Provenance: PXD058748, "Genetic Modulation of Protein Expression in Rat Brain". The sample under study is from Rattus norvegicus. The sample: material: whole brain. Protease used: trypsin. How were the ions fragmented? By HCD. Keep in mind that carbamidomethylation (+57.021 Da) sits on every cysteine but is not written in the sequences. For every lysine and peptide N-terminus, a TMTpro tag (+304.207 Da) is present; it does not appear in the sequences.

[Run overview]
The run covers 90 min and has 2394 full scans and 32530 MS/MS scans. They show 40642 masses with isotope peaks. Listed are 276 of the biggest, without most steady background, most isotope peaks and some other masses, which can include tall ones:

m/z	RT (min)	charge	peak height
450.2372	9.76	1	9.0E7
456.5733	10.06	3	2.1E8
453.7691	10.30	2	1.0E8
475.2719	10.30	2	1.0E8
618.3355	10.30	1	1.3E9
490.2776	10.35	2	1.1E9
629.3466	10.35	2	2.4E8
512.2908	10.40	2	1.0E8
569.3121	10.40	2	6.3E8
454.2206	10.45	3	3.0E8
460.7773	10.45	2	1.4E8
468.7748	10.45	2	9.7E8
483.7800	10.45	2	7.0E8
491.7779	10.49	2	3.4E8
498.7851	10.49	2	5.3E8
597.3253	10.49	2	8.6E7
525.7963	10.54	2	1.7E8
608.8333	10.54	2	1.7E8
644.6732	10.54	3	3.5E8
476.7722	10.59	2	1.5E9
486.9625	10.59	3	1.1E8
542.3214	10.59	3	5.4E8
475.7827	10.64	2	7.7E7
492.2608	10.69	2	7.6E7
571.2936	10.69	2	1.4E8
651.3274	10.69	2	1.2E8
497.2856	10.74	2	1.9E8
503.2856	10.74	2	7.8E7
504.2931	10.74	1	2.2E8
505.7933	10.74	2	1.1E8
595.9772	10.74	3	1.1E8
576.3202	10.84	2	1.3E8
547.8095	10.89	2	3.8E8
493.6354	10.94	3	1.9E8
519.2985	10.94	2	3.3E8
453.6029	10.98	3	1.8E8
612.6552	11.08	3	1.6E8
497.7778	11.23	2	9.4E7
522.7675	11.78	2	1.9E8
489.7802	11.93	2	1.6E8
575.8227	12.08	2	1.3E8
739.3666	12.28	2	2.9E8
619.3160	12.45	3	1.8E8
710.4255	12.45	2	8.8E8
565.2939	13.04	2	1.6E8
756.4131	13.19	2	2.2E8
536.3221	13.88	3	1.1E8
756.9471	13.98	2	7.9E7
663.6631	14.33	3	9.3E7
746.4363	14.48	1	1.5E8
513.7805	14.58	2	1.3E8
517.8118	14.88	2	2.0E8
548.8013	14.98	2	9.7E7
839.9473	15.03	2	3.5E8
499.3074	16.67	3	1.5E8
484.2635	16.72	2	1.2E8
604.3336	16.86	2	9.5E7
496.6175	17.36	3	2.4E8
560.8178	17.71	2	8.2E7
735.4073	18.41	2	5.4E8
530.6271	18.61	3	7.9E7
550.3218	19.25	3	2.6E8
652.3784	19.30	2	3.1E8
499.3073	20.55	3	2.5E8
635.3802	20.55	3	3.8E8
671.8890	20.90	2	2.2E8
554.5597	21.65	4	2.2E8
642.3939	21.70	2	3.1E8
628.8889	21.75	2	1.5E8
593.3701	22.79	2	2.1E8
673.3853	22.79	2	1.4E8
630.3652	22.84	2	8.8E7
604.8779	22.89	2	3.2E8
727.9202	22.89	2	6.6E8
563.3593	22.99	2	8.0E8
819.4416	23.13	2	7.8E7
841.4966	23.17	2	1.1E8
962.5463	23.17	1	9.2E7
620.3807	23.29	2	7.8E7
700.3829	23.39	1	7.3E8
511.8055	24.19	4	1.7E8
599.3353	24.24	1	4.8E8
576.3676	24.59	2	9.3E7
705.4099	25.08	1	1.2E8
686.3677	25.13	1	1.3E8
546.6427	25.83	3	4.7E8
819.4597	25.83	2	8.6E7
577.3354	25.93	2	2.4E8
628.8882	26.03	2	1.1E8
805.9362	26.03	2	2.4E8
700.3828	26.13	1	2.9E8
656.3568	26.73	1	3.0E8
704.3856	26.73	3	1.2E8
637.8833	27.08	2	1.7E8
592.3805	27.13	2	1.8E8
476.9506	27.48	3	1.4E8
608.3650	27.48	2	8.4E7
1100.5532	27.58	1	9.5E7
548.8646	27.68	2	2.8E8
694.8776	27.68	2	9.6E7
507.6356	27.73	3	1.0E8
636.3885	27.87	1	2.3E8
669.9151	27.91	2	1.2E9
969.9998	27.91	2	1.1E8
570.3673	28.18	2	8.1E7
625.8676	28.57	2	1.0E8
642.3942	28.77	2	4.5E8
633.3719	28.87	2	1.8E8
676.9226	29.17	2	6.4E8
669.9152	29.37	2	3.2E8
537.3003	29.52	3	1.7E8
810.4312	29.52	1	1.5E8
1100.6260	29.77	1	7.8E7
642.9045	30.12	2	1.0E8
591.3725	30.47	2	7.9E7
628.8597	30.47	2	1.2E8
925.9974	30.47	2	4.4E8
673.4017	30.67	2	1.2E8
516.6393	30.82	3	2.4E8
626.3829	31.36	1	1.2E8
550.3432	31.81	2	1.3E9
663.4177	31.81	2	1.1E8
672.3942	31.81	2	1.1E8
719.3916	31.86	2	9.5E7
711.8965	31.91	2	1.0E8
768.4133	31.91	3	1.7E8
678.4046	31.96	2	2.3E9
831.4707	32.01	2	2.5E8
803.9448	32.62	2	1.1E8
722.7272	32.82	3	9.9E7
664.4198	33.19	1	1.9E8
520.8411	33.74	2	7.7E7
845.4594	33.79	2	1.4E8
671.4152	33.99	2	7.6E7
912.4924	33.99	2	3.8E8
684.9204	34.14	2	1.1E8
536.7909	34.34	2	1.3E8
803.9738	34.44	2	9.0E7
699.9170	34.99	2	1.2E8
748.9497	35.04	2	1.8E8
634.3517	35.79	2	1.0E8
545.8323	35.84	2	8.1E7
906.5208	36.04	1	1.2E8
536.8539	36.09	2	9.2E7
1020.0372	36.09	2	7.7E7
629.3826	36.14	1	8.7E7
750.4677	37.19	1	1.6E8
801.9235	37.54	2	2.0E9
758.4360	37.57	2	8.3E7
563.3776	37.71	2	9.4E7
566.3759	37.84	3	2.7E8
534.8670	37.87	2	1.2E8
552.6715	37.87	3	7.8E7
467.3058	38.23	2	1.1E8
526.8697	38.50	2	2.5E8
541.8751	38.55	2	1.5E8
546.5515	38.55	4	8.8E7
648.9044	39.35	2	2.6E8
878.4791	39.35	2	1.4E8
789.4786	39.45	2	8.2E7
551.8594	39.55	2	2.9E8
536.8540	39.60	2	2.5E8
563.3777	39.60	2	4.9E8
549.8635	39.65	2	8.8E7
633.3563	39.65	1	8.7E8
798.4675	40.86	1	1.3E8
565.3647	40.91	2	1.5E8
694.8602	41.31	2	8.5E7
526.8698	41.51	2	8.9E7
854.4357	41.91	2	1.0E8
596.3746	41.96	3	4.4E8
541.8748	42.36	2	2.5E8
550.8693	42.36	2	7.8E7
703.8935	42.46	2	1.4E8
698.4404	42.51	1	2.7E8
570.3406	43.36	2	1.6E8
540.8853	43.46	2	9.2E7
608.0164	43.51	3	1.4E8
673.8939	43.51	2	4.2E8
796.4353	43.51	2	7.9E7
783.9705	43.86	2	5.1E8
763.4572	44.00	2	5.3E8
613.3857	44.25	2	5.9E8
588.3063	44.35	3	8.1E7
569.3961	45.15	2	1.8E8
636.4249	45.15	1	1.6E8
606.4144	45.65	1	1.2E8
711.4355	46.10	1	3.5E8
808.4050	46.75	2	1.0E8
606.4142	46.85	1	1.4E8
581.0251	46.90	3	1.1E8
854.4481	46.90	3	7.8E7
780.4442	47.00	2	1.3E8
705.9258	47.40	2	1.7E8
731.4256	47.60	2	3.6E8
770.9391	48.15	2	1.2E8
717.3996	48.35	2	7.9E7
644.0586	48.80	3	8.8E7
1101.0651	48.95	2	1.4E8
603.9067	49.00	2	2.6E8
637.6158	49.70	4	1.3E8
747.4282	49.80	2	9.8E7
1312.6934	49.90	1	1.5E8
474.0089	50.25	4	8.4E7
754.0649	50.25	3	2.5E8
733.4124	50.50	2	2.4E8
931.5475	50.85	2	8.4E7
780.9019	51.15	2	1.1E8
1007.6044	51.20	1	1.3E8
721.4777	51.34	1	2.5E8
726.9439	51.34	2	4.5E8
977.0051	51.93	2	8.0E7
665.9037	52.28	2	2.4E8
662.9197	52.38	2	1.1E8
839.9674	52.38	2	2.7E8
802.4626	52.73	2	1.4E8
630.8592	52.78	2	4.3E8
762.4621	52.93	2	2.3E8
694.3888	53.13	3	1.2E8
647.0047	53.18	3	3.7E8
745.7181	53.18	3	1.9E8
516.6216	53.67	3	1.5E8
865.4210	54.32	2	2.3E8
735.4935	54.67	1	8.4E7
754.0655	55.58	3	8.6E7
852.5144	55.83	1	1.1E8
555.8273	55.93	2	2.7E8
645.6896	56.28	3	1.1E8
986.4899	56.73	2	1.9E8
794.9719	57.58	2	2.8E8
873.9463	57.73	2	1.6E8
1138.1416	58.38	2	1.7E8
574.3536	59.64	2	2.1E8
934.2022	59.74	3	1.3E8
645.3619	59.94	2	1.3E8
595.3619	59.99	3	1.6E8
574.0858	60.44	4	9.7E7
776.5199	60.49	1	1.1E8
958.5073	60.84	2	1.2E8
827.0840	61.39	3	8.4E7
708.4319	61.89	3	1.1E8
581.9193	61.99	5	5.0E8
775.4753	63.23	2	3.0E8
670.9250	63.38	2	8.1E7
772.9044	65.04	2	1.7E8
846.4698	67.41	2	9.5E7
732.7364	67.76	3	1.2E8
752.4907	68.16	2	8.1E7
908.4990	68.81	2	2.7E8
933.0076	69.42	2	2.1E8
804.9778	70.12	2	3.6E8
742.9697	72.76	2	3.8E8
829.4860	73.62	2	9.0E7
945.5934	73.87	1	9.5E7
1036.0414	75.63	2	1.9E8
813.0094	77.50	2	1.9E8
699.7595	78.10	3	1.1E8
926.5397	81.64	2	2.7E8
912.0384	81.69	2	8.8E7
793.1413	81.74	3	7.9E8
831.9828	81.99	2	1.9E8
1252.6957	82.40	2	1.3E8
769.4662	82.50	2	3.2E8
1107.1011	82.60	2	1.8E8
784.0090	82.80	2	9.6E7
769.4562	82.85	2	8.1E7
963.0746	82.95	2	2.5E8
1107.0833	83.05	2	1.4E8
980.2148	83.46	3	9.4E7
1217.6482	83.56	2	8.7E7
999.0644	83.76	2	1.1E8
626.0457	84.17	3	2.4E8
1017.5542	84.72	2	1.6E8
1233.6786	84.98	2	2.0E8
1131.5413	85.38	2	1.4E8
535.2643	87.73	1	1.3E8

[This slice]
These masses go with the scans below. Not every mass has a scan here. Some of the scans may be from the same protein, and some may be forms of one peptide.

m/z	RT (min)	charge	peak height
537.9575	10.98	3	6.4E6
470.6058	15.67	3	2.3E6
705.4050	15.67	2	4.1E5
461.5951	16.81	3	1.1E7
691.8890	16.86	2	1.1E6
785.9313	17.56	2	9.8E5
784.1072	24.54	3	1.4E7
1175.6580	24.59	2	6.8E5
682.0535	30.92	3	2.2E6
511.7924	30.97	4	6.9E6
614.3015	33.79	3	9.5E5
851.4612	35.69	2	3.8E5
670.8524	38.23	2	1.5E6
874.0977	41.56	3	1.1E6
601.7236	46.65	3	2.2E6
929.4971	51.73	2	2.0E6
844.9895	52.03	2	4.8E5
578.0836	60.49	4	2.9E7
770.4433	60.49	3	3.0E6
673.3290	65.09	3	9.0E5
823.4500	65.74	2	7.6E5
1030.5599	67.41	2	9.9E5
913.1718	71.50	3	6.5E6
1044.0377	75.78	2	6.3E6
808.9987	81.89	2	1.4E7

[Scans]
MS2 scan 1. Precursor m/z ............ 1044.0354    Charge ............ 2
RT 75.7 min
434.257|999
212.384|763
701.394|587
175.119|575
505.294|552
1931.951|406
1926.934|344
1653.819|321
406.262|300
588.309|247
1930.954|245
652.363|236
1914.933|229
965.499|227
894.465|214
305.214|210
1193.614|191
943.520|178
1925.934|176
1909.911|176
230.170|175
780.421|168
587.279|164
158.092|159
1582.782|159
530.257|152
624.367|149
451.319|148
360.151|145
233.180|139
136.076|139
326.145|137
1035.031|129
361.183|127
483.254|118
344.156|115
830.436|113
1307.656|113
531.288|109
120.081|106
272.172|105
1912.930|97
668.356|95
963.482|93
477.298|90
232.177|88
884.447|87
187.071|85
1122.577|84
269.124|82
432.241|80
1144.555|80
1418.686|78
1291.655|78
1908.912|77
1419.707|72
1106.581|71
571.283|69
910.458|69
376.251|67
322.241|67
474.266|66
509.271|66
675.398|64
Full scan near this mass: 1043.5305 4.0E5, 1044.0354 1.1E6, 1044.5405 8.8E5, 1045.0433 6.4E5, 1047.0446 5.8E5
Interpreted peaks:
y1 175.119
y3 361.183
y4 474.266
y5 531.288
y6 588.309
y7 701.394
y8 830.436
y9 943.520
y10 1106.581
y12 1291.655
b1 406.262
b3 668.356
b5 910.458
b7 1144.555
y1-NH3 158.092
y3-NH3 344.156
y6-NH3 571.283
b6-H2O 963.482
p-H2O++ 1035.031
imm(F) 120.081
imm(Y) 136.076
intact tag 305.214
Peptide candidates:
- TDFQNAYIELGGLGER [very strong]

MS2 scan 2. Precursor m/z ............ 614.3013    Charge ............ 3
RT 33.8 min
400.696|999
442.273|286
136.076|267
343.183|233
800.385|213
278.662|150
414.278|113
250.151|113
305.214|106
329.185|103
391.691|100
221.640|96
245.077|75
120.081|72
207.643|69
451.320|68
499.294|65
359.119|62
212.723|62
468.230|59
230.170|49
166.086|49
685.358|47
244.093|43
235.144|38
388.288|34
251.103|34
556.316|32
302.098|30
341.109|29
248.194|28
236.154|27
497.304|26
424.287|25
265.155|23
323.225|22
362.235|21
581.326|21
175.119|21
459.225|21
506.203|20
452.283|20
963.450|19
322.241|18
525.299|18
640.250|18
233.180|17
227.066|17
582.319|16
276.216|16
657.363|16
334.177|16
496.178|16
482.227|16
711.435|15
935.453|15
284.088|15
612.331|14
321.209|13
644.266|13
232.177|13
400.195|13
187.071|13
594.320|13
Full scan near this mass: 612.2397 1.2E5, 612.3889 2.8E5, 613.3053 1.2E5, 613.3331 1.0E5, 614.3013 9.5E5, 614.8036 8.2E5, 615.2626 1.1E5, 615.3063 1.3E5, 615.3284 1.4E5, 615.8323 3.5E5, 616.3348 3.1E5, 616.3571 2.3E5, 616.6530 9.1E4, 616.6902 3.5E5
Interpreted peaks:
y1 175.119
b1 442.273
b1++ 221.640
b2 499.294
b2++ 250.151
b3 556.316
b3++ 278.662
b4 685.358
b4++ 343.183
b5 800.385
b5++ 400.696
b4-H2O++ 334.177
b5-H2O++ 391.691
a1 414.278
a4 657.363
GE internal 187.071
ED-H2O internal 227.066
GGE internal 244.093
ED internal 245.077
GED-H2O internal 284.088
GED internal 302.098
GGED internal 359.119
intact tag 305.214
Peptide candidates:
- HGGEDGRSSSGTPHR [moderate]

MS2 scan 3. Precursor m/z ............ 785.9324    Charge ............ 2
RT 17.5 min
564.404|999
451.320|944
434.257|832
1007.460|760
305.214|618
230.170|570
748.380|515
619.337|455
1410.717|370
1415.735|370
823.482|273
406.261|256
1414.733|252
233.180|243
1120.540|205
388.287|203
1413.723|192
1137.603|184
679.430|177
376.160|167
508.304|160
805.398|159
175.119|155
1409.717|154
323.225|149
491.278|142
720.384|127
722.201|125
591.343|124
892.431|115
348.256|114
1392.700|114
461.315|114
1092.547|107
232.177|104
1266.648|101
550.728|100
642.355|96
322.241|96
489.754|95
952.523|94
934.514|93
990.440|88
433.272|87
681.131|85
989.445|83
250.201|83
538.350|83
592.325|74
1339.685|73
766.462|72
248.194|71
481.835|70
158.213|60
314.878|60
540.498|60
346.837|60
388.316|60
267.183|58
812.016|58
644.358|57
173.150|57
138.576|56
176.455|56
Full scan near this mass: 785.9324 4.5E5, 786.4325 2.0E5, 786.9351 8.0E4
Interpreted peaks:
y1 451.320
y2 564.404
y3 679.430
y4 766.462
y5 823.482
y6 952.523
y8 1137.603
b1 434.257
b2 491.278
b3 619.337
b4 748.380
b5 805.398
b6 892.431
b7 1007.460
b8 1120.540
y6-H2O 934.514
b7-H2O 989.445
b7-NH3 990.440
a1 406.261
a3 591.343
a4 720.384
a8 1092.547
intact tag 305.214
Peptide candidates:
- EGQEGSDLK [very strong]

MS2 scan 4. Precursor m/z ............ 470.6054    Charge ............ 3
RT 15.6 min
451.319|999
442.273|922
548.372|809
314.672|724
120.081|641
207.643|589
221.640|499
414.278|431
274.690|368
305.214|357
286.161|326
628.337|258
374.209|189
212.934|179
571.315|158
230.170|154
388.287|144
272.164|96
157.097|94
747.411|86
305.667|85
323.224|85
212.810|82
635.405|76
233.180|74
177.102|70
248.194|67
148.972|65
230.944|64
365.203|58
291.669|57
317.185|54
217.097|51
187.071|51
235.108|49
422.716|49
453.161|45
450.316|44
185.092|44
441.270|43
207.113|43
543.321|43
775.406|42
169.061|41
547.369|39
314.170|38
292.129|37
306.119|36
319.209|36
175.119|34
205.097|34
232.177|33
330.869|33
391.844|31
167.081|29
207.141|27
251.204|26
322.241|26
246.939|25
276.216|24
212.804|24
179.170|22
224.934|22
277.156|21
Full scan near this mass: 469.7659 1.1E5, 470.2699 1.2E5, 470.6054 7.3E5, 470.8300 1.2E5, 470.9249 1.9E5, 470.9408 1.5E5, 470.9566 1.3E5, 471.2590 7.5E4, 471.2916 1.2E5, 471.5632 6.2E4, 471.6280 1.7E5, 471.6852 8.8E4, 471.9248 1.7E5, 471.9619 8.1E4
Interpreted peaks:
y1 451.319
y2 548.372
y2++ 274.690
y3 635.405
b1 442.273
b1++ 221.640
b2 571.315
b2++ 286.161
b3 628.337
b3++ 314.672
b4 775.406
b2-H2O++ 277.156
b3-H2O++ 305.667
b5-H2O++ 422.716
a1 414.278
a2 543.321
a4 747.411
SP-CO internal 157.097
SP-H2O internal 167.081
EG-H2O internal 169.061
GF-CO internal 177.102
SP internal 185.092
EG internal 187.071
GF internal 205.097
FS-CO internal 207.113
FS-H2O internal 217.097
FS internal 235.108
GFS internal 292.129
imm(F) 120.081
intact tag 305.214
Peptide candidates:
- HEGFSPK [very strong]

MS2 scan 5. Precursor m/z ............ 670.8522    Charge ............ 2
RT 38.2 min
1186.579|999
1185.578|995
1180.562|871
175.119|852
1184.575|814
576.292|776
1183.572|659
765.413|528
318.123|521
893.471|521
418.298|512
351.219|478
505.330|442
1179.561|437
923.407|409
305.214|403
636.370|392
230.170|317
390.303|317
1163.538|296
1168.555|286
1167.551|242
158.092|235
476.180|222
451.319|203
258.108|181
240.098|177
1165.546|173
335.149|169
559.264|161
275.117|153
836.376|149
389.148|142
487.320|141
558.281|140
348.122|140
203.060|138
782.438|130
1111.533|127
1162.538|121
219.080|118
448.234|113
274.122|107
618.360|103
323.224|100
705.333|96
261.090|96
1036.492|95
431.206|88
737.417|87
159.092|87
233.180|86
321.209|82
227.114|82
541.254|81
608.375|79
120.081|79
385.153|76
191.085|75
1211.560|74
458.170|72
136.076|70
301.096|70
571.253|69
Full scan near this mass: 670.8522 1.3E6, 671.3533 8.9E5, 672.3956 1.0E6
Interpreted peaks:
y1 175.119
y2 335.149
y3 448.234
y4 576.292
y5 705.333
y6 836.376
y7 923.407
b1 418.298
b2 505.330
b3 636.370
b4 765.413
b5 893.471
y1-NH3 158.092
y2-NH3 318.123
y3-NH3 431.206
y4-H2O 558.281
y4-NH3 559.264
b2-H2O 487.320
b3-H2O 618.360
a1 390.303
a3 608.375
a4 737.417
SME internal 348.122
MEQ internal 389.148
SMEQ internal 476.180
intact tag 305.214
Peptide candidates:
- LSMEQICR [very strong]

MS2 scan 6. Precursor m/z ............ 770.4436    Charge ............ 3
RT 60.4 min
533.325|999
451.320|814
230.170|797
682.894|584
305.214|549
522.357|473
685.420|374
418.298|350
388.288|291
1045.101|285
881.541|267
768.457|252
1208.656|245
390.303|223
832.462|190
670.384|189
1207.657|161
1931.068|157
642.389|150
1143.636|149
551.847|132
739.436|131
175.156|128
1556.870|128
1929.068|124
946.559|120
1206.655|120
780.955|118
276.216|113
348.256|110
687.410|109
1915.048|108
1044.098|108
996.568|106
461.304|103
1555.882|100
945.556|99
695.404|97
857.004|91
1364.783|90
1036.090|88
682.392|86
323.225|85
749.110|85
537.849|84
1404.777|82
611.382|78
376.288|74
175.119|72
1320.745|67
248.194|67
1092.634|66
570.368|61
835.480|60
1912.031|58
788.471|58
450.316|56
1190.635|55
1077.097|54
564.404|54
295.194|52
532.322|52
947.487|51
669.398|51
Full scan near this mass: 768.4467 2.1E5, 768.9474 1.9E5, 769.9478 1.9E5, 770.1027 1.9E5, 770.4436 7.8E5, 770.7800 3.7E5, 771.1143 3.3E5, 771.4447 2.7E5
Interpreted peaks:
y1 451.320
y2 522.357
y3 685.420
y4 832.462
b1 418.298
b2 533.325
b3 670.384
b4++ 551.847
b6 1364.783
b6++ 682.894
b7++ 739.436
y4-CH4SO 768.457
y5-CH4SO 881.541
y6-CH4SO 996.568
y7-CH4SO 1143.636
a1 390.303
a3 642.389
p-CH4SO+++ 749.110
HK internal 570.368
KFD internal 695.404
intact tag 305.214
Peptide candidates:
- LDHKFDLM[+15.9949]YAK [very strong]

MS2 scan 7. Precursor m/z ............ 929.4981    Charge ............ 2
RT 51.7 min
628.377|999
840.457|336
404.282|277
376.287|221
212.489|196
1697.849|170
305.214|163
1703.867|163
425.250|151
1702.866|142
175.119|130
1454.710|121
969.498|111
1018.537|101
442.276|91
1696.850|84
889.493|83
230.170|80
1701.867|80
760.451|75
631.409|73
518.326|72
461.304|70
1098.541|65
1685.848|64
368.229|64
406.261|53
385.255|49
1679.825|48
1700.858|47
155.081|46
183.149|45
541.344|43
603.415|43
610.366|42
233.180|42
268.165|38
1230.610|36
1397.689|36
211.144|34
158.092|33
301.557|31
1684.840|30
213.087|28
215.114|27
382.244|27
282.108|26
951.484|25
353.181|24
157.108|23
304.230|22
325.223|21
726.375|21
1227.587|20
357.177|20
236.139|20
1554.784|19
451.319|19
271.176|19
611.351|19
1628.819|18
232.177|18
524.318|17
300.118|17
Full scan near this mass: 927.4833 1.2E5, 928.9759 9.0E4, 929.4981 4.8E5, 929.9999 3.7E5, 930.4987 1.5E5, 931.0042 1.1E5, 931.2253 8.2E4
Interpreted peaks:
y1 175.119
y3 385.255
y4 442.276
y5 541.344
y6 628.377
y8 840.457
y9 969.498
y10 1098.541
y11 1227.587
y13 1397.689
y14 1454.710
b1 404.282
b2 461.304
b3 518.326
b4 631.409
b5 760.451
b6 889.493
b7 1018.537
b9 1230.610
y1-H2O 157.108
y1-NH3 158.092
y2-NH3 271.176
y3-NH3 368.229
y4-NH3 425.250
y5-NH3 524.318
y6-H2O 610.366
y6-NH3 611.351
y7-NH3 726.375
y9-H2O 951.484
a1 376.287
a4 603.415
GP internal 155.081
PL-CO internal 183.149
PL internal 211.144
PD internal 213.087
GPL internal 268.165
PDS-H2O internal 282.108
PDS internal 300.118
GGLE internal 357.177
intact tag 305.214
Peptide candidates:
- VGGLEEEPDSVGPLR [very strong]

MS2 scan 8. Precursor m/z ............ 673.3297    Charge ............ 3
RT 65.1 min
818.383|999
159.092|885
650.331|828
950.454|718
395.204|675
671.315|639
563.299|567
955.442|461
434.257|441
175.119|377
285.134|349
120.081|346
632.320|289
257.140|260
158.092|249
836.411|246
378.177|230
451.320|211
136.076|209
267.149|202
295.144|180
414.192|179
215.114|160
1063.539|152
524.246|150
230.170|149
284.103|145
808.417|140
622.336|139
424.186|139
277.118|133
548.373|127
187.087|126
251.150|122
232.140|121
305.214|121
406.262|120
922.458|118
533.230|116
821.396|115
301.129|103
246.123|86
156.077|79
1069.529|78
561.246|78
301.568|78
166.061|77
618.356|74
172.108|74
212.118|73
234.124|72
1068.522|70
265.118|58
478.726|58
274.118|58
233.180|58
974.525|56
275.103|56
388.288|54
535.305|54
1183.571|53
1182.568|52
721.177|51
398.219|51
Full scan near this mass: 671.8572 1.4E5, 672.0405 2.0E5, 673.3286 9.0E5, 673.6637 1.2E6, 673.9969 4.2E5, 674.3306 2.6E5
Interpreted peaks:
y1 175.119
y2 232.140
y3 395.204
y4 524.246
y5 671.315
y6 818.383
y7 955.442
y8 1068.522
y9 1182.568
b1 434.257
b2 563.299
b3 650.331
b4 836.411
b5 950.454
b6 1063.539
y1-NH3 158.092
y2-NH3 215.114
y3-NH3 378.177
b3-H2O 632.320
b7-NH3 1183.571
a1 406.262
a2 535.305
a3 622.336
a4 808.417
a5 922.458
SW-CO internal 246.123
IH internal 251.150
HF-CO internal 257.140
FF-CO internal 267.149
SW internal 274.118
FE internal 277.118
HF internal 285.134
FF internal 295.144
WN internal 301.129
IHF internal 398.219
FFE internal 424.186
HFFE internal 561.246
imm(F) 120.081
imm(Y) 136.076
imm(W) 159.092
intact tag 305.214
y8 iso1 1069.529
Peptide candidates:
- EESWNIHFFEYGR [very strong]

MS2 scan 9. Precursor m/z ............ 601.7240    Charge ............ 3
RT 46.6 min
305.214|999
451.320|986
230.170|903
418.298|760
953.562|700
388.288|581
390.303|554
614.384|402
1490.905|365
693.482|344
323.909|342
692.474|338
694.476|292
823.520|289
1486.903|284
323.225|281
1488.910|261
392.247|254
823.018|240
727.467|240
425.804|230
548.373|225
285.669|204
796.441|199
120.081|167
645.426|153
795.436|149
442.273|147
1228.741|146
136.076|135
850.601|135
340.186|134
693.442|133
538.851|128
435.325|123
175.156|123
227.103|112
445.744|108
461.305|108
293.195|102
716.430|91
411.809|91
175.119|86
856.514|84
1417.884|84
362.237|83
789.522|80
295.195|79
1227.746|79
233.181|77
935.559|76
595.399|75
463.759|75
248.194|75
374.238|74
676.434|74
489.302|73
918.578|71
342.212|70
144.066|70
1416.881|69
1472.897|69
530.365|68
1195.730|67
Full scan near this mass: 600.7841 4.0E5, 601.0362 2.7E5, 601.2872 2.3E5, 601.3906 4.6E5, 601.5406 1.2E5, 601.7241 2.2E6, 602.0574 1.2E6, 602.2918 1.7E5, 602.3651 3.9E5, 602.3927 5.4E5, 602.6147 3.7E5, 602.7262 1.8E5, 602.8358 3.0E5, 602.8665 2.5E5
Interpreted peaks:
y1 451.320
y2 614.384
y3 727.467
y4 856.514
y5 953.562
y6++ 693.442
b1 418.298
b2 850.601
b2++ 425.804
b4++ 538.851
b5++ 595.399
y5-H2O 935.559
a1 390.303
PEL internal 340.186
imm(Y) 136.076
intact tag 305.214
Peptide candidates:
- IKPELYK [strong]

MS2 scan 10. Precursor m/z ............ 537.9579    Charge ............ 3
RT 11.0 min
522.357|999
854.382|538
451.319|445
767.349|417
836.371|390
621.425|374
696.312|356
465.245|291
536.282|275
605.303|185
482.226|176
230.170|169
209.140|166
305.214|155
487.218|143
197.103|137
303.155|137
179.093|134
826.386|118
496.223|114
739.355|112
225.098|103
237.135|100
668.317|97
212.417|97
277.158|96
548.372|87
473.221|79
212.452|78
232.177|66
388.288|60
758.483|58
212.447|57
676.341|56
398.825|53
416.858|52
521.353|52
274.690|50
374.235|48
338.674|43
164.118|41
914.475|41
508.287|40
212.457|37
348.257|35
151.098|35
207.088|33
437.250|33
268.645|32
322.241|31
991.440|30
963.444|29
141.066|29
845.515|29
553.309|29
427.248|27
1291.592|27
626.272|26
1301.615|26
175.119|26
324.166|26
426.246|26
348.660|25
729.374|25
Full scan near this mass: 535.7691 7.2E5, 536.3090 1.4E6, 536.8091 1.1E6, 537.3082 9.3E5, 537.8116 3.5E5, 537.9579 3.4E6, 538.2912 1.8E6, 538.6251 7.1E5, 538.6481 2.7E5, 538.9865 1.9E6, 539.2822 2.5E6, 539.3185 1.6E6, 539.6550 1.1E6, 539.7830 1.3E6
Interpreted peaks:
y1 451.319
y2 522.357
y3 621.425
y4 758.483
y5 845.515
b1 465.245
b2 536.282
b3 696.312
b4 767.349
b5 854.382
b6 991.440
b6++ 496.223
b5-H2O 836.371
b6-H2O++ 487.218
a1 437.250
a2 508.287
a3 668.317
a4 739.355
a5 826.386
a6 963.444
SH-CO internal 197.103
SH-H2O internal 207.088
HV-CO internal 209.140
SH internal 225.098
HV internal 237.135
SHV internal 324.166
intact tag 305.214
Peptide candidates:
- CACASHVAK [very strong]

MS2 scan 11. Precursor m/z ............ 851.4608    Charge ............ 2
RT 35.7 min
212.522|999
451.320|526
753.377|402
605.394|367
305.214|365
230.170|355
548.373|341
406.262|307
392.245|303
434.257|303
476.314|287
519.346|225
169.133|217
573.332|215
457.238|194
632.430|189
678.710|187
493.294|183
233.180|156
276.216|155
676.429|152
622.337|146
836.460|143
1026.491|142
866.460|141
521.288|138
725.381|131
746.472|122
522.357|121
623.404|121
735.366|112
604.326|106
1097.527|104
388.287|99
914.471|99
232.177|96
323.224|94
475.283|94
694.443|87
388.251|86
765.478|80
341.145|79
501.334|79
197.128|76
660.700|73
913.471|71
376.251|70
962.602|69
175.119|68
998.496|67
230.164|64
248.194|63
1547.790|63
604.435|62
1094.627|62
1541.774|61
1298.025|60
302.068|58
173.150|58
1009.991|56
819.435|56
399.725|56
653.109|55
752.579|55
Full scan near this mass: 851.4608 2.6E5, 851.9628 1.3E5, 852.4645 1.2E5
Interpreted peaks:
y1 451.320
y2 548.373
y3 605.394
y4 676.429
y5 836.460
b1 434.257
b2 521.288
b3 622.337
b4 753.377
b5 866.460
b6 1026.491
b7 1097.527
y5-NH3 819.435
b3-H2O 604.326
b4-H2O 735.366
a1 406.262
a2 493.294
a4 725.381
a6 998.496
intact tag 305.214
Peptide candidates:
- ESTMICAGPK [very strong]

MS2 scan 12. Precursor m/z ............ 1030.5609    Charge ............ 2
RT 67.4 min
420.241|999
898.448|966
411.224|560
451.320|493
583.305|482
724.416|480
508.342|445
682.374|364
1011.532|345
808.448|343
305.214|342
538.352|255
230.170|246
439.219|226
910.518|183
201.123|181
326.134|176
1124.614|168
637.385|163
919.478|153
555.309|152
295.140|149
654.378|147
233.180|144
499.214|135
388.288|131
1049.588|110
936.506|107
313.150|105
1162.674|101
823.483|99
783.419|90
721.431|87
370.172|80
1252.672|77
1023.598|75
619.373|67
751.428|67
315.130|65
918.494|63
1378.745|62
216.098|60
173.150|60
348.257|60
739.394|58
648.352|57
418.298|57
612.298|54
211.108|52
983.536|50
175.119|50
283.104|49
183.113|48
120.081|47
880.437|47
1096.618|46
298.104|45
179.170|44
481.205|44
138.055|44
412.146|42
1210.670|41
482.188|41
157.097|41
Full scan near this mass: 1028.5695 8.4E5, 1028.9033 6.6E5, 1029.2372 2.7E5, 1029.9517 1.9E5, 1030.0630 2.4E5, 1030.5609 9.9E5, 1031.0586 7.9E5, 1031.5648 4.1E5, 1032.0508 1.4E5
Interpreted peaks:
y1 451.320
y2 508.342
y3 637.385
y4 751.428
y5 808.448
y6 936.506
y7 1049.588
y8 1162.674
y10 1378.745
b1 420.241
b2 583.305
b3 682.374
b4 783.419
b5 898.448
b6 1011.532
b7 1124.614
b8 1252.672
y3-H2O 619.373
y6-H2O 918.494
y6-NH3 919.478
b5-H2O 880.437
a2 555.309
a3 654.378
a6 983.536
a7 1096.618
VT-H2O internal 183.113
VT internal 201.123
intact tag 305.214
Peptide candidates:
- DYVTDLLQGNEGK [very strong]

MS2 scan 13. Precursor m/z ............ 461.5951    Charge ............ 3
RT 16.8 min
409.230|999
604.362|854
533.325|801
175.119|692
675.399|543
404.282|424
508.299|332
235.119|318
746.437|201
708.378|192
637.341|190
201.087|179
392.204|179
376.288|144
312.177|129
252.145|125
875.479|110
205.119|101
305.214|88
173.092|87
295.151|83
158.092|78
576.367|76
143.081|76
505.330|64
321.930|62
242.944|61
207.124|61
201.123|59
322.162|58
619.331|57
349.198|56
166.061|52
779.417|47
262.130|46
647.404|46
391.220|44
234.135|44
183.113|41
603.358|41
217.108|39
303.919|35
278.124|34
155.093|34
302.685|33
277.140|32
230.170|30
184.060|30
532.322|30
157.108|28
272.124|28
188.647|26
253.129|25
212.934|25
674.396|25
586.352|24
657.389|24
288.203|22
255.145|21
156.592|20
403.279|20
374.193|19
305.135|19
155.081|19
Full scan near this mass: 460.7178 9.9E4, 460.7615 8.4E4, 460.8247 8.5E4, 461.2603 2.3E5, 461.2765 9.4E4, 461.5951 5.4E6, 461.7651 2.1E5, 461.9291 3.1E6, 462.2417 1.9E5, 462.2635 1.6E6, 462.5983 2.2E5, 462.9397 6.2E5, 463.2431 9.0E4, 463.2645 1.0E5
Interpreted peaks:
y1 175.119
y2 312.177
y2++ 156.592
y3 409.230
y3++ 205.119
y4 508.299
y5 637.341
y6 708.378
y7 779.417
b1 404.282
b2 533.325
b3 604.362
b4 675.399
b5 746.437
b6 875.479
y1-H2O 157.108
y1-NH3 158.092
y2-NH3 295.151
y3-H2O 391.220
y3-NH3 392.204
y5-H2O 619.331
b3-H2O 586.352
b4-H2O 657.389
a1 376.288
a2 505.330
a3 576.367
a4 647.404
AA internal 143.081
EA-CO internal 173.092
EA internal 201.087
PH-CO internal 207.124
PH internal 235.119
EAA internal 272.124
intact tag 305.214
Peptide candidates:
- VEAAAEVPHR [very strong]

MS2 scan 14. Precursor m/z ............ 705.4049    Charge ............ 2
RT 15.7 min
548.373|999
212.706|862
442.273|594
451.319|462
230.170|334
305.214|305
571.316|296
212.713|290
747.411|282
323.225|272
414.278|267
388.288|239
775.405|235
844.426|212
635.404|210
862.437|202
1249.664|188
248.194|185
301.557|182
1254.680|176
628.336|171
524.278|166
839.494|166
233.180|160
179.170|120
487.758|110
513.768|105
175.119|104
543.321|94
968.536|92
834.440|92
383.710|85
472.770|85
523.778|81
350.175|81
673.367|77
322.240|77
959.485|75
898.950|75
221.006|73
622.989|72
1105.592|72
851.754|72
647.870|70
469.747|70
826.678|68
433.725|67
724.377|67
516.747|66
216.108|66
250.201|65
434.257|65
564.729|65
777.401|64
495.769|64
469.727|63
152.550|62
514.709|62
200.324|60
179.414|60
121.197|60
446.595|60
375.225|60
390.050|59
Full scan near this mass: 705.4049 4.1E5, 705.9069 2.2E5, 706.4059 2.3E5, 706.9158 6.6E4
Same neutral mass as scan 4, at another charge and at about the same time. The peaks in common include scan 4's b1, b2, b3, b4, y1, y2 and y3.
Interpreted peaks:
y1 451.319
y2 548.373
y3 635.404
y5 839.494
y6 968.536
b1 442.273
b2 571.316
b3 628.336
b4 775.405
b5 862.437
b6 959.485
b5-H2O 844.426
a1 414.278
a2 543.321
a4 747.411
a5 834.440
intact tag 305.214
Peptide candidates:
- HEGFSPK [very strong]

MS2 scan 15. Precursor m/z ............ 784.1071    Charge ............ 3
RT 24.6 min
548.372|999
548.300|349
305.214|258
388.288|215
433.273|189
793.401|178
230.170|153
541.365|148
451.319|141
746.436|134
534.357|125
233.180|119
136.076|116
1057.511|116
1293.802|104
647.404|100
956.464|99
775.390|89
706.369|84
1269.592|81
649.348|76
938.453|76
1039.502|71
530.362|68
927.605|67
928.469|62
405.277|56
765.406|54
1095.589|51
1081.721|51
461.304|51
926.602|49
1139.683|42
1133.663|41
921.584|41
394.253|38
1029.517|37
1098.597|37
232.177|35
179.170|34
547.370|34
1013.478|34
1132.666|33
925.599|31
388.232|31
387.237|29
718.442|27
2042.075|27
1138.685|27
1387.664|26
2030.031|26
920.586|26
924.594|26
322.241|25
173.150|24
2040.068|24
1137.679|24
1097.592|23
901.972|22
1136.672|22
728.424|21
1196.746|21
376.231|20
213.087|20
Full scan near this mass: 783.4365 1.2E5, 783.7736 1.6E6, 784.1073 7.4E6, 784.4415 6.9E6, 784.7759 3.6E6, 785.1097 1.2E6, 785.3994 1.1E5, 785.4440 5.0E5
Interpreted peaks:
y1 451.319
y2 548.372
y4 1081.721
y4++ 541.365
y5 1196.746
y6 1293.802
y6++ 647.404
b1 433.273
b2 548.300
b3 649.348
b4 706.369
b5 793.401
b6 956.464
b7 1057.511
b9 1269.592
b11++ 901.972
y2-H2O 530.362
b5-H2O 775.390
b6-H2O 938.453
b7-H2O 1039.502
a1 405.277
a5 765.406
a6 928.469
a7 1029.517
PD internal 213.087
TK internal 534.357
PDTK internal 746.436
imm(Y) 136.076
intact tag 305.214
Peptide candidates:
- QDTGSYTPDTKPK [very strong]

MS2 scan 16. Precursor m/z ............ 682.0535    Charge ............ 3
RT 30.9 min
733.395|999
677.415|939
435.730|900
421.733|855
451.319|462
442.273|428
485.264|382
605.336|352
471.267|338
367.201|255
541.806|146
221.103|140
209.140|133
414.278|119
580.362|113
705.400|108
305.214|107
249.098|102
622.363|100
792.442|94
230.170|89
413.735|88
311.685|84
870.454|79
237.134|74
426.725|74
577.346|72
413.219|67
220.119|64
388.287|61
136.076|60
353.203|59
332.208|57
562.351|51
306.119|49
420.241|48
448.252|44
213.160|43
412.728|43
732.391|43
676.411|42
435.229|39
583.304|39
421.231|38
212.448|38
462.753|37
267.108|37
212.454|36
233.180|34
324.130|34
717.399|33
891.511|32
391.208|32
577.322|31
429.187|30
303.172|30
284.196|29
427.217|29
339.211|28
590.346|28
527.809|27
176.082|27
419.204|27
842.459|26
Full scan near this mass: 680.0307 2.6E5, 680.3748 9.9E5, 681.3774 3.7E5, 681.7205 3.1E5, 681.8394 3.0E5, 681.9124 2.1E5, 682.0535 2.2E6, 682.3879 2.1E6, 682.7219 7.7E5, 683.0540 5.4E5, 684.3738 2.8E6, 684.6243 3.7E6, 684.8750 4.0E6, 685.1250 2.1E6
Interpreted peaks:
y1 451.319
y2 580.362
y3 677.415
y3++ 339.211
y4 792.442
y5 891.511
b1 442.273
b2 605.336
b2++ 303.172
b3 733.395
b3++ 367.201
b4 870.454
b4++ 435.730
b5++ 485.264
b6++ 541.806
b7++ 577.322
y2-H2O 562.351
b4-H2O++ 426.725
b4-NH3++ 427.217
a1 414.278
a2 577.346
a3 705.400
a4 842.459
HV-CO internal 209.140
VL internal 213.160
HV internal 237.134
VLA internal 284.196
YQH internal 429.187
imm(Y) 136.076
intact tag 305.214
Peptide candidates:
- HYQHVLAVDPEK [very strong]

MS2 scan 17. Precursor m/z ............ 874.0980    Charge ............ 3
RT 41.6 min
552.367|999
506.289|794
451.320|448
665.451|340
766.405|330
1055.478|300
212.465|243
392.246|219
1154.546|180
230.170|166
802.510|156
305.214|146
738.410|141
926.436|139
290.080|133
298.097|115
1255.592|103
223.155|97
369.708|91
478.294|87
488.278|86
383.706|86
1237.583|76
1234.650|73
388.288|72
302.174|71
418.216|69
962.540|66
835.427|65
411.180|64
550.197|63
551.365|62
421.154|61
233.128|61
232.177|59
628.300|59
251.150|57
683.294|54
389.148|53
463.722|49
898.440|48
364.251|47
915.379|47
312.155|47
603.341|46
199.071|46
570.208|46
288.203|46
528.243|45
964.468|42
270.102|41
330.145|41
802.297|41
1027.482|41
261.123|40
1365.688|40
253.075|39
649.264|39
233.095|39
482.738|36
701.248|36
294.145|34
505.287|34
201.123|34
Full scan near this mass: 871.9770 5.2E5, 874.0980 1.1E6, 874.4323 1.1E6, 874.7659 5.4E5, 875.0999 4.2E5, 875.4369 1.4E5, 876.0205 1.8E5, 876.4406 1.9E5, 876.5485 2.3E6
Interpreted peaks:
y1 451.320
y2 552.367
y3 665.451
y4 802.510
y5 962.540
y8 1234.650
y9 1365.688
b1 392.246
b2 506.289
b3 603.341
b4 766.405
b5 926.436
b6 1055.478
b7 1154.546
b8 1255.592
b2-H2O 488.278
b8-H2O 1237.583
a1 364.251
a2 478.294
a4 738.410
a5 898.440
a6 1027.482
VT internal 201.123
HI-CO internal 223.155
TM internal 233.095
PY-CO internal 233.128
HI internal 251.150
PY internal 261.123
CH-CO internal 270.102
CE internal 290.080
CH internal 298.097
CEV internal 389.148
CHI internal 411.180
PYC internal 421.154
PYCE internal 550.197
PYCEV internal 649.264
intact tag 305.214
Peptide candidates:
- SNPYCEVTMGSQCHITK [very strong]

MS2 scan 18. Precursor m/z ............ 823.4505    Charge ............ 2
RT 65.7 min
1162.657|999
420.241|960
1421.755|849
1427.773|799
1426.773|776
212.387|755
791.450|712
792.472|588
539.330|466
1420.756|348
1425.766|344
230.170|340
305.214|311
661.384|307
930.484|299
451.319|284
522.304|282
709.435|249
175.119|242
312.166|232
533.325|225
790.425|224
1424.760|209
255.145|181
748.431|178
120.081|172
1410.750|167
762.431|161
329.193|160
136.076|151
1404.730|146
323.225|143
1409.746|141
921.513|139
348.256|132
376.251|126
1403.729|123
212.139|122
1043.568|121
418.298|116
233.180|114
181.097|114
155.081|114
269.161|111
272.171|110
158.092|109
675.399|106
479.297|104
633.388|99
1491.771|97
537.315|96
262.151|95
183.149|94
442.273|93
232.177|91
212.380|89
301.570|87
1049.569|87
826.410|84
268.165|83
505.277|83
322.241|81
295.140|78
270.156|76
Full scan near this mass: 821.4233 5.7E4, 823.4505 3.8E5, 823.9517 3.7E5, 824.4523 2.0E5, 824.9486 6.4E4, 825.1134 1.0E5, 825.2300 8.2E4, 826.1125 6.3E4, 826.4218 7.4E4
Interpreted peaks:
y1 175.119
y2 272.171
y3 329.193
y4 442.273
y5 539.330
y7 709.435
b1 420.241
b2 533.325
b3 661.384
b4 790.425
y1-NH3 158.092
y2-NH3 255.145
y3-NH3 312.166
y5-NH3 522.304
y8-CH4SO 792.472
y9-CH4SO 921.513
y10-CH4SO 1049.569
y11-CH4SO 1162.657
b6-CH4SO 930.484
b7-CH4SO 1043.568
a3 633.388
a4 762.431
p-CH4SO++ 791.450
GIP internal 268.165
intact tag 305.214
Peptide candidates:
- DLQEM[+15.9949]GIPLGPR [very strong]

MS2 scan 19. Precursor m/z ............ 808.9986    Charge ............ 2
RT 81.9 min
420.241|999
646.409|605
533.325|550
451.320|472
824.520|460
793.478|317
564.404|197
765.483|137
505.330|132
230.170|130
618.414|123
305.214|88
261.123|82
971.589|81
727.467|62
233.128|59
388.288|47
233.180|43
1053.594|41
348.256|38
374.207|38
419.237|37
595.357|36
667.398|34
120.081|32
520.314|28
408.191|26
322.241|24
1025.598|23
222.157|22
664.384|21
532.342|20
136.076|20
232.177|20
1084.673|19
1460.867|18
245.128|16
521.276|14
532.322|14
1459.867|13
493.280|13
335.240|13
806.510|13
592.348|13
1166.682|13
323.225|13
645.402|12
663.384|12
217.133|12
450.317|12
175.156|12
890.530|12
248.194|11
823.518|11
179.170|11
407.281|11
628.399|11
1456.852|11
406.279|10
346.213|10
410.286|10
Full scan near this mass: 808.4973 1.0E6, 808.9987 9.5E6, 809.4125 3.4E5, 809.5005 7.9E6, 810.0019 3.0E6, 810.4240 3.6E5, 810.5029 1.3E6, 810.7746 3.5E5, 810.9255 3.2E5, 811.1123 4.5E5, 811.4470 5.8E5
Interpreted peaks:
y1 451.320
y2 564.404
y3 727.467
y4 824.520
y5 971.589
y6 1084.673
b1 420.241
b2 533.325
b3 646.409
b4 793.478
b5 890.530
b6 1053.594
b7 1166.682
y4-H2O 806.510
b3-H2O 628.399
a2 505.330
a3 618.414
a4 765.483
a6 1025.598
FP-CO internal 217.133
PY-CO internal 233.128
FP internal 245.128
PY internal 261.123
PYI internal 374.207
FPY internal 408.191
LFPY internal 521.276
imm(F) 120.081
imm(Y) 136.076
intact tag 305.214
Peptide candidates:
- DILFPYIK [very strong]

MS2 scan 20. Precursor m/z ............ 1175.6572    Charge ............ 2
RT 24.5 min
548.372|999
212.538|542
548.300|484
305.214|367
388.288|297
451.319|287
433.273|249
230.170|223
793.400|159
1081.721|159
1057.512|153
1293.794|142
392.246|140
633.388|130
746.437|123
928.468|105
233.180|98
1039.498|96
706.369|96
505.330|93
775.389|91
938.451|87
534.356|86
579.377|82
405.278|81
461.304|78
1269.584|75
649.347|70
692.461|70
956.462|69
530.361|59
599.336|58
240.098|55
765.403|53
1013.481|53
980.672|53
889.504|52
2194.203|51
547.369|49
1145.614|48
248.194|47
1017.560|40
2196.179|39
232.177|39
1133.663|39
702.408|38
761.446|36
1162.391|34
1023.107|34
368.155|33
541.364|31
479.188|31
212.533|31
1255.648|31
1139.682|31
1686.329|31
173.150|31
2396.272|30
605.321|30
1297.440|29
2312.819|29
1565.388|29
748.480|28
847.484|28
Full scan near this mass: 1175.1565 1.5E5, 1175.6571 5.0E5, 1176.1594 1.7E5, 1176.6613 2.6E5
Same neutral mass as scan 15, at another charge and at about the same time. Recurring here: that scan's b5, b6, b7, b9, y1, y2, y4 and y6.
Interpreted peaks:
y1 451.319
y2 548.372
y3 980.672
y4 1081.721
y6 1293.794
b1 433.273
b2 548.300
b3 649.347
b4 706.369
b5 793.400
b6 956.462
b7 1057.512
b9 1269.584
y2-H2O 530.361
b5-H2O 775.389
b6-H2O 938.451
b7-H2O 1039.498
a1 405.278
a5 765.403
a6 928.468
TK internal 534.356
PDTK internal 746.437
intact tag 305.214
Peptide candidates:
- QDTGSYTPDTKPK [very strong]

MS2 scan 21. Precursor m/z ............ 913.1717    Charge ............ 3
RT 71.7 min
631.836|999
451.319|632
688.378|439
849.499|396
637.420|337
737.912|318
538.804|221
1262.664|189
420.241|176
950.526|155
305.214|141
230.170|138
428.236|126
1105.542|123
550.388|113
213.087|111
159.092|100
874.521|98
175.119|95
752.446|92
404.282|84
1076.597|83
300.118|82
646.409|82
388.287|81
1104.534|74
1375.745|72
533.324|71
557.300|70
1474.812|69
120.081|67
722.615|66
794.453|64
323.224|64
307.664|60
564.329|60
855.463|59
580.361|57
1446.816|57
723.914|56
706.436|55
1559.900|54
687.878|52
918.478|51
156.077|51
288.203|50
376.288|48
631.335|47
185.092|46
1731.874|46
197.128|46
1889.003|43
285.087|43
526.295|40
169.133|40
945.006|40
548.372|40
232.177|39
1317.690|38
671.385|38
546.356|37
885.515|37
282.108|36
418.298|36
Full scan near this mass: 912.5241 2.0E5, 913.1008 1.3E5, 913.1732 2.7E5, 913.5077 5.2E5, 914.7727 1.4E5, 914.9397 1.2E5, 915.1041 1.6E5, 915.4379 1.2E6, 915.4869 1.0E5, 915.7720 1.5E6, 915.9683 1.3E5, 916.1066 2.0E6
Interpreted peaks:
y1 451.319
y2 550.388
y3 637.420
y4 752.446
y5 849.499
b8 1076.597
b8++ 538.804
b10 1262.664
b10++ 631.836
b11 1375.745
b11++ 688.378
b12 1474.812
b12++ 737.912
b13++ 794.453
b15 1889.003
b15++ 945.006
a12 1446.816
DP-CO internal 185.092
DP internal 213.087
PDS-H2O internal 282.108
PDS internal 300.118
imm(W) 159.092
intact tag 305.214
Peptide candidates:
- GRISVGSDADLVIWDPDSVK [very strong]

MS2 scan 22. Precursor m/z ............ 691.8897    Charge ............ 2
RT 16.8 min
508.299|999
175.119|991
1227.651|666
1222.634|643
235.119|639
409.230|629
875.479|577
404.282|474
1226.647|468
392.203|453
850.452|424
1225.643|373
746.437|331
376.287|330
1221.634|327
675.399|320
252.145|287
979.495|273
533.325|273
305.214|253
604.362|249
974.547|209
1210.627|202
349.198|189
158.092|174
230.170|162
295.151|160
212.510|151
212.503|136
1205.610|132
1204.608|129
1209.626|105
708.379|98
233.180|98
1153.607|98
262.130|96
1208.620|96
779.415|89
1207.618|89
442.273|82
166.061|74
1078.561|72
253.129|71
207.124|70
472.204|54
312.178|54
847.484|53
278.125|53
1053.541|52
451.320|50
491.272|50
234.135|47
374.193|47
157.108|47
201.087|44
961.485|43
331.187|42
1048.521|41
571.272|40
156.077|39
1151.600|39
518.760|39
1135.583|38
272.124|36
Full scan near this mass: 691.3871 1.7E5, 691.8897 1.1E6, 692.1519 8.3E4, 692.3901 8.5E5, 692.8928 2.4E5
Same neutral mass as scan 13, in a different charge state and at about the same time. The peaks in common include that scan's b5, b6, y1, y2, y3, y4, y6 and y7.
Interpreted peaks:
y1 175.119
y2 312.178
y3 409.230
y4 508.299
y6 708.379
y7 779.415
y8 850.452
y9 979.495
b1 404.282
b2 533.325
b3 604.362
b4 675.399
b5 746.437
b6 875.479
b7 974.547
y1-H2O 157.108
y1-NH3 158.092
y2-NH3 295.151
y3-NH3 392.203
y4-NH3 491.272
y9-H2O 961.485
a1 376.287
a6 847.484
EA internal 201.087
PH-CO internal 207.124
PH internal 235.119
EAA internal 272.124
intact tag 305.214
Peptide candidates:
- VEAAAEVPHR [very strong]

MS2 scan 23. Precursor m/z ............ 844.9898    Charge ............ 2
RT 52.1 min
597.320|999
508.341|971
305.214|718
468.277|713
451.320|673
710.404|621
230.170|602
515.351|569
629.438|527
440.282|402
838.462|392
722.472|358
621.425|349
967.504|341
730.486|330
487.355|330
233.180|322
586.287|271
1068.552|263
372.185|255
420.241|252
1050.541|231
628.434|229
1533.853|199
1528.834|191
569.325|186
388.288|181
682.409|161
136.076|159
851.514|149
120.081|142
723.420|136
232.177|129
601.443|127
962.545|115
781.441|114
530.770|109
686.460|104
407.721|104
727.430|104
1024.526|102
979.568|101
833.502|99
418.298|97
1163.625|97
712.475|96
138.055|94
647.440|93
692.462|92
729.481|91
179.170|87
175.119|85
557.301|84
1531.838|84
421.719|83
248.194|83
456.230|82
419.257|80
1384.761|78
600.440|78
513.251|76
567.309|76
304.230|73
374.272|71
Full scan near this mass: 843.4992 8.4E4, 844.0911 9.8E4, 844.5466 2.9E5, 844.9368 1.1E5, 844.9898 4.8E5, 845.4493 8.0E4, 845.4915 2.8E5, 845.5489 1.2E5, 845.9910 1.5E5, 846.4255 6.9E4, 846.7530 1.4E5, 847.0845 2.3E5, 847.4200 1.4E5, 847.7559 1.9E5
Interpreted peaks:
y1 451.320
y2 508.341
y3 621.425
y4 722.472
y5 851.514
y6 979.568
b1 468.277
b2 597.320
b3 710.404
b4 838.462
b5 967.504
b6 1068.552
y5-H2O 833.502
y6-NH3 962.545
b6-H2O 1050.541
b7-H2O 1163.625
a1 440.282
a2 569.325
a3 682.409
imm(Y) 136.076
intact tag 305.214
Peptide candidates:
- YELQETLGK [very strong]

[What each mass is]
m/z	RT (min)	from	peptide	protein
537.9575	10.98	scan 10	CACASHVAK	Dbn1
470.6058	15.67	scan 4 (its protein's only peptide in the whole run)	HEGFSPK	Samd14 (rests on one peptide)
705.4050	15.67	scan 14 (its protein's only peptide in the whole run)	HEGFSPK	Samd14 (rests on one peptide)
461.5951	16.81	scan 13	VEAAAEVPHR	Cep170
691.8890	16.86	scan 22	VEAAAEVPHR	Cep170
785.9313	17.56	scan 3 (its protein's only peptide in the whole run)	EGQEGSDLK	Ddx27 (rests on one peptide)
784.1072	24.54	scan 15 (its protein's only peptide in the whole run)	QDTGSYTPDTKPK	Mlc1 (rests on one peptide)
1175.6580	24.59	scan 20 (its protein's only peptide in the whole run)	QDTGSYTPDTKPK	Mlc1 (rests on one peptide)
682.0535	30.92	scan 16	HYQHVLAVDPEK	Aplp2
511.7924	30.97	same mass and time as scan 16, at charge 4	HYQHVLAVDPEK	Aplp2
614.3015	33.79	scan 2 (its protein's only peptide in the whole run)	HGGEDGRSSSGTPHR (uncertain)	Acbd5, if the peptide is right (rests on one peptide)
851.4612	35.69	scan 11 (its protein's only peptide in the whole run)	ESTMICAGPK	Lrrtm4 (rests on one peptide)
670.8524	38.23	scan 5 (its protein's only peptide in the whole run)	LSMEQICR	Sik3 (rests on one peptide)
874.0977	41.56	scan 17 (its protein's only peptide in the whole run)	SNPYCEVTMGSQCHITK	Itsn1 (rests on one peptide)
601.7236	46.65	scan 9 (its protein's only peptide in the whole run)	IKPELYK	Syt6 (or a close relative) (rests on one peptide)
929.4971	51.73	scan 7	VGGLEEEPDSVGPLR	Aplp2
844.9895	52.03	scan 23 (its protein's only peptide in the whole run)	YELQETLGK	Nuak1 (rests on one peptide)
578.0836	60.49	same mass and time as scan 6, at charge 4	LDHKFDLM[+15.9949]YAK	Tuba1a (or a close relative)
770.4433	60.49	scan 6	LDHKFDLM[+15.9949]YAK	Tuba1a (or a close relative)
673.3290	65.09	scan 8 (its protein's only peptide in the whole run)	EESWNIHFFEYGR	Tbc1d9b (rests on one peptide)
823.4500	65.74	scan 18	DLQEM[+15.9949]GIPLGPR	a variant or close relative of Sec23ip
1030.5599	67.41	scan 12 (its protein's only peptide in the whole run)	DYVTDLLQGNEGK	Trip4 (rests on one peptide)
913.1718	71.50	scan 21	GRISVGSDADLVIWDPDSVK	Dpysl2
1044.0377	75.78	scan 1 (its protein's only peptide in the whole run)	TDFQNAYIELGGLGER	Atp1a4 (rests on one peptide)
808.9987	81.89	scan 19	DILFPYIK	Enoph1

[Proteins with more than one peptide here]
- Scans 7 and 16: 2 peptides of Amyloid beta precursor like protein 2 (Aplp2, P15943). These scans cover residues 512-523 and 673-687 of its 765 residues.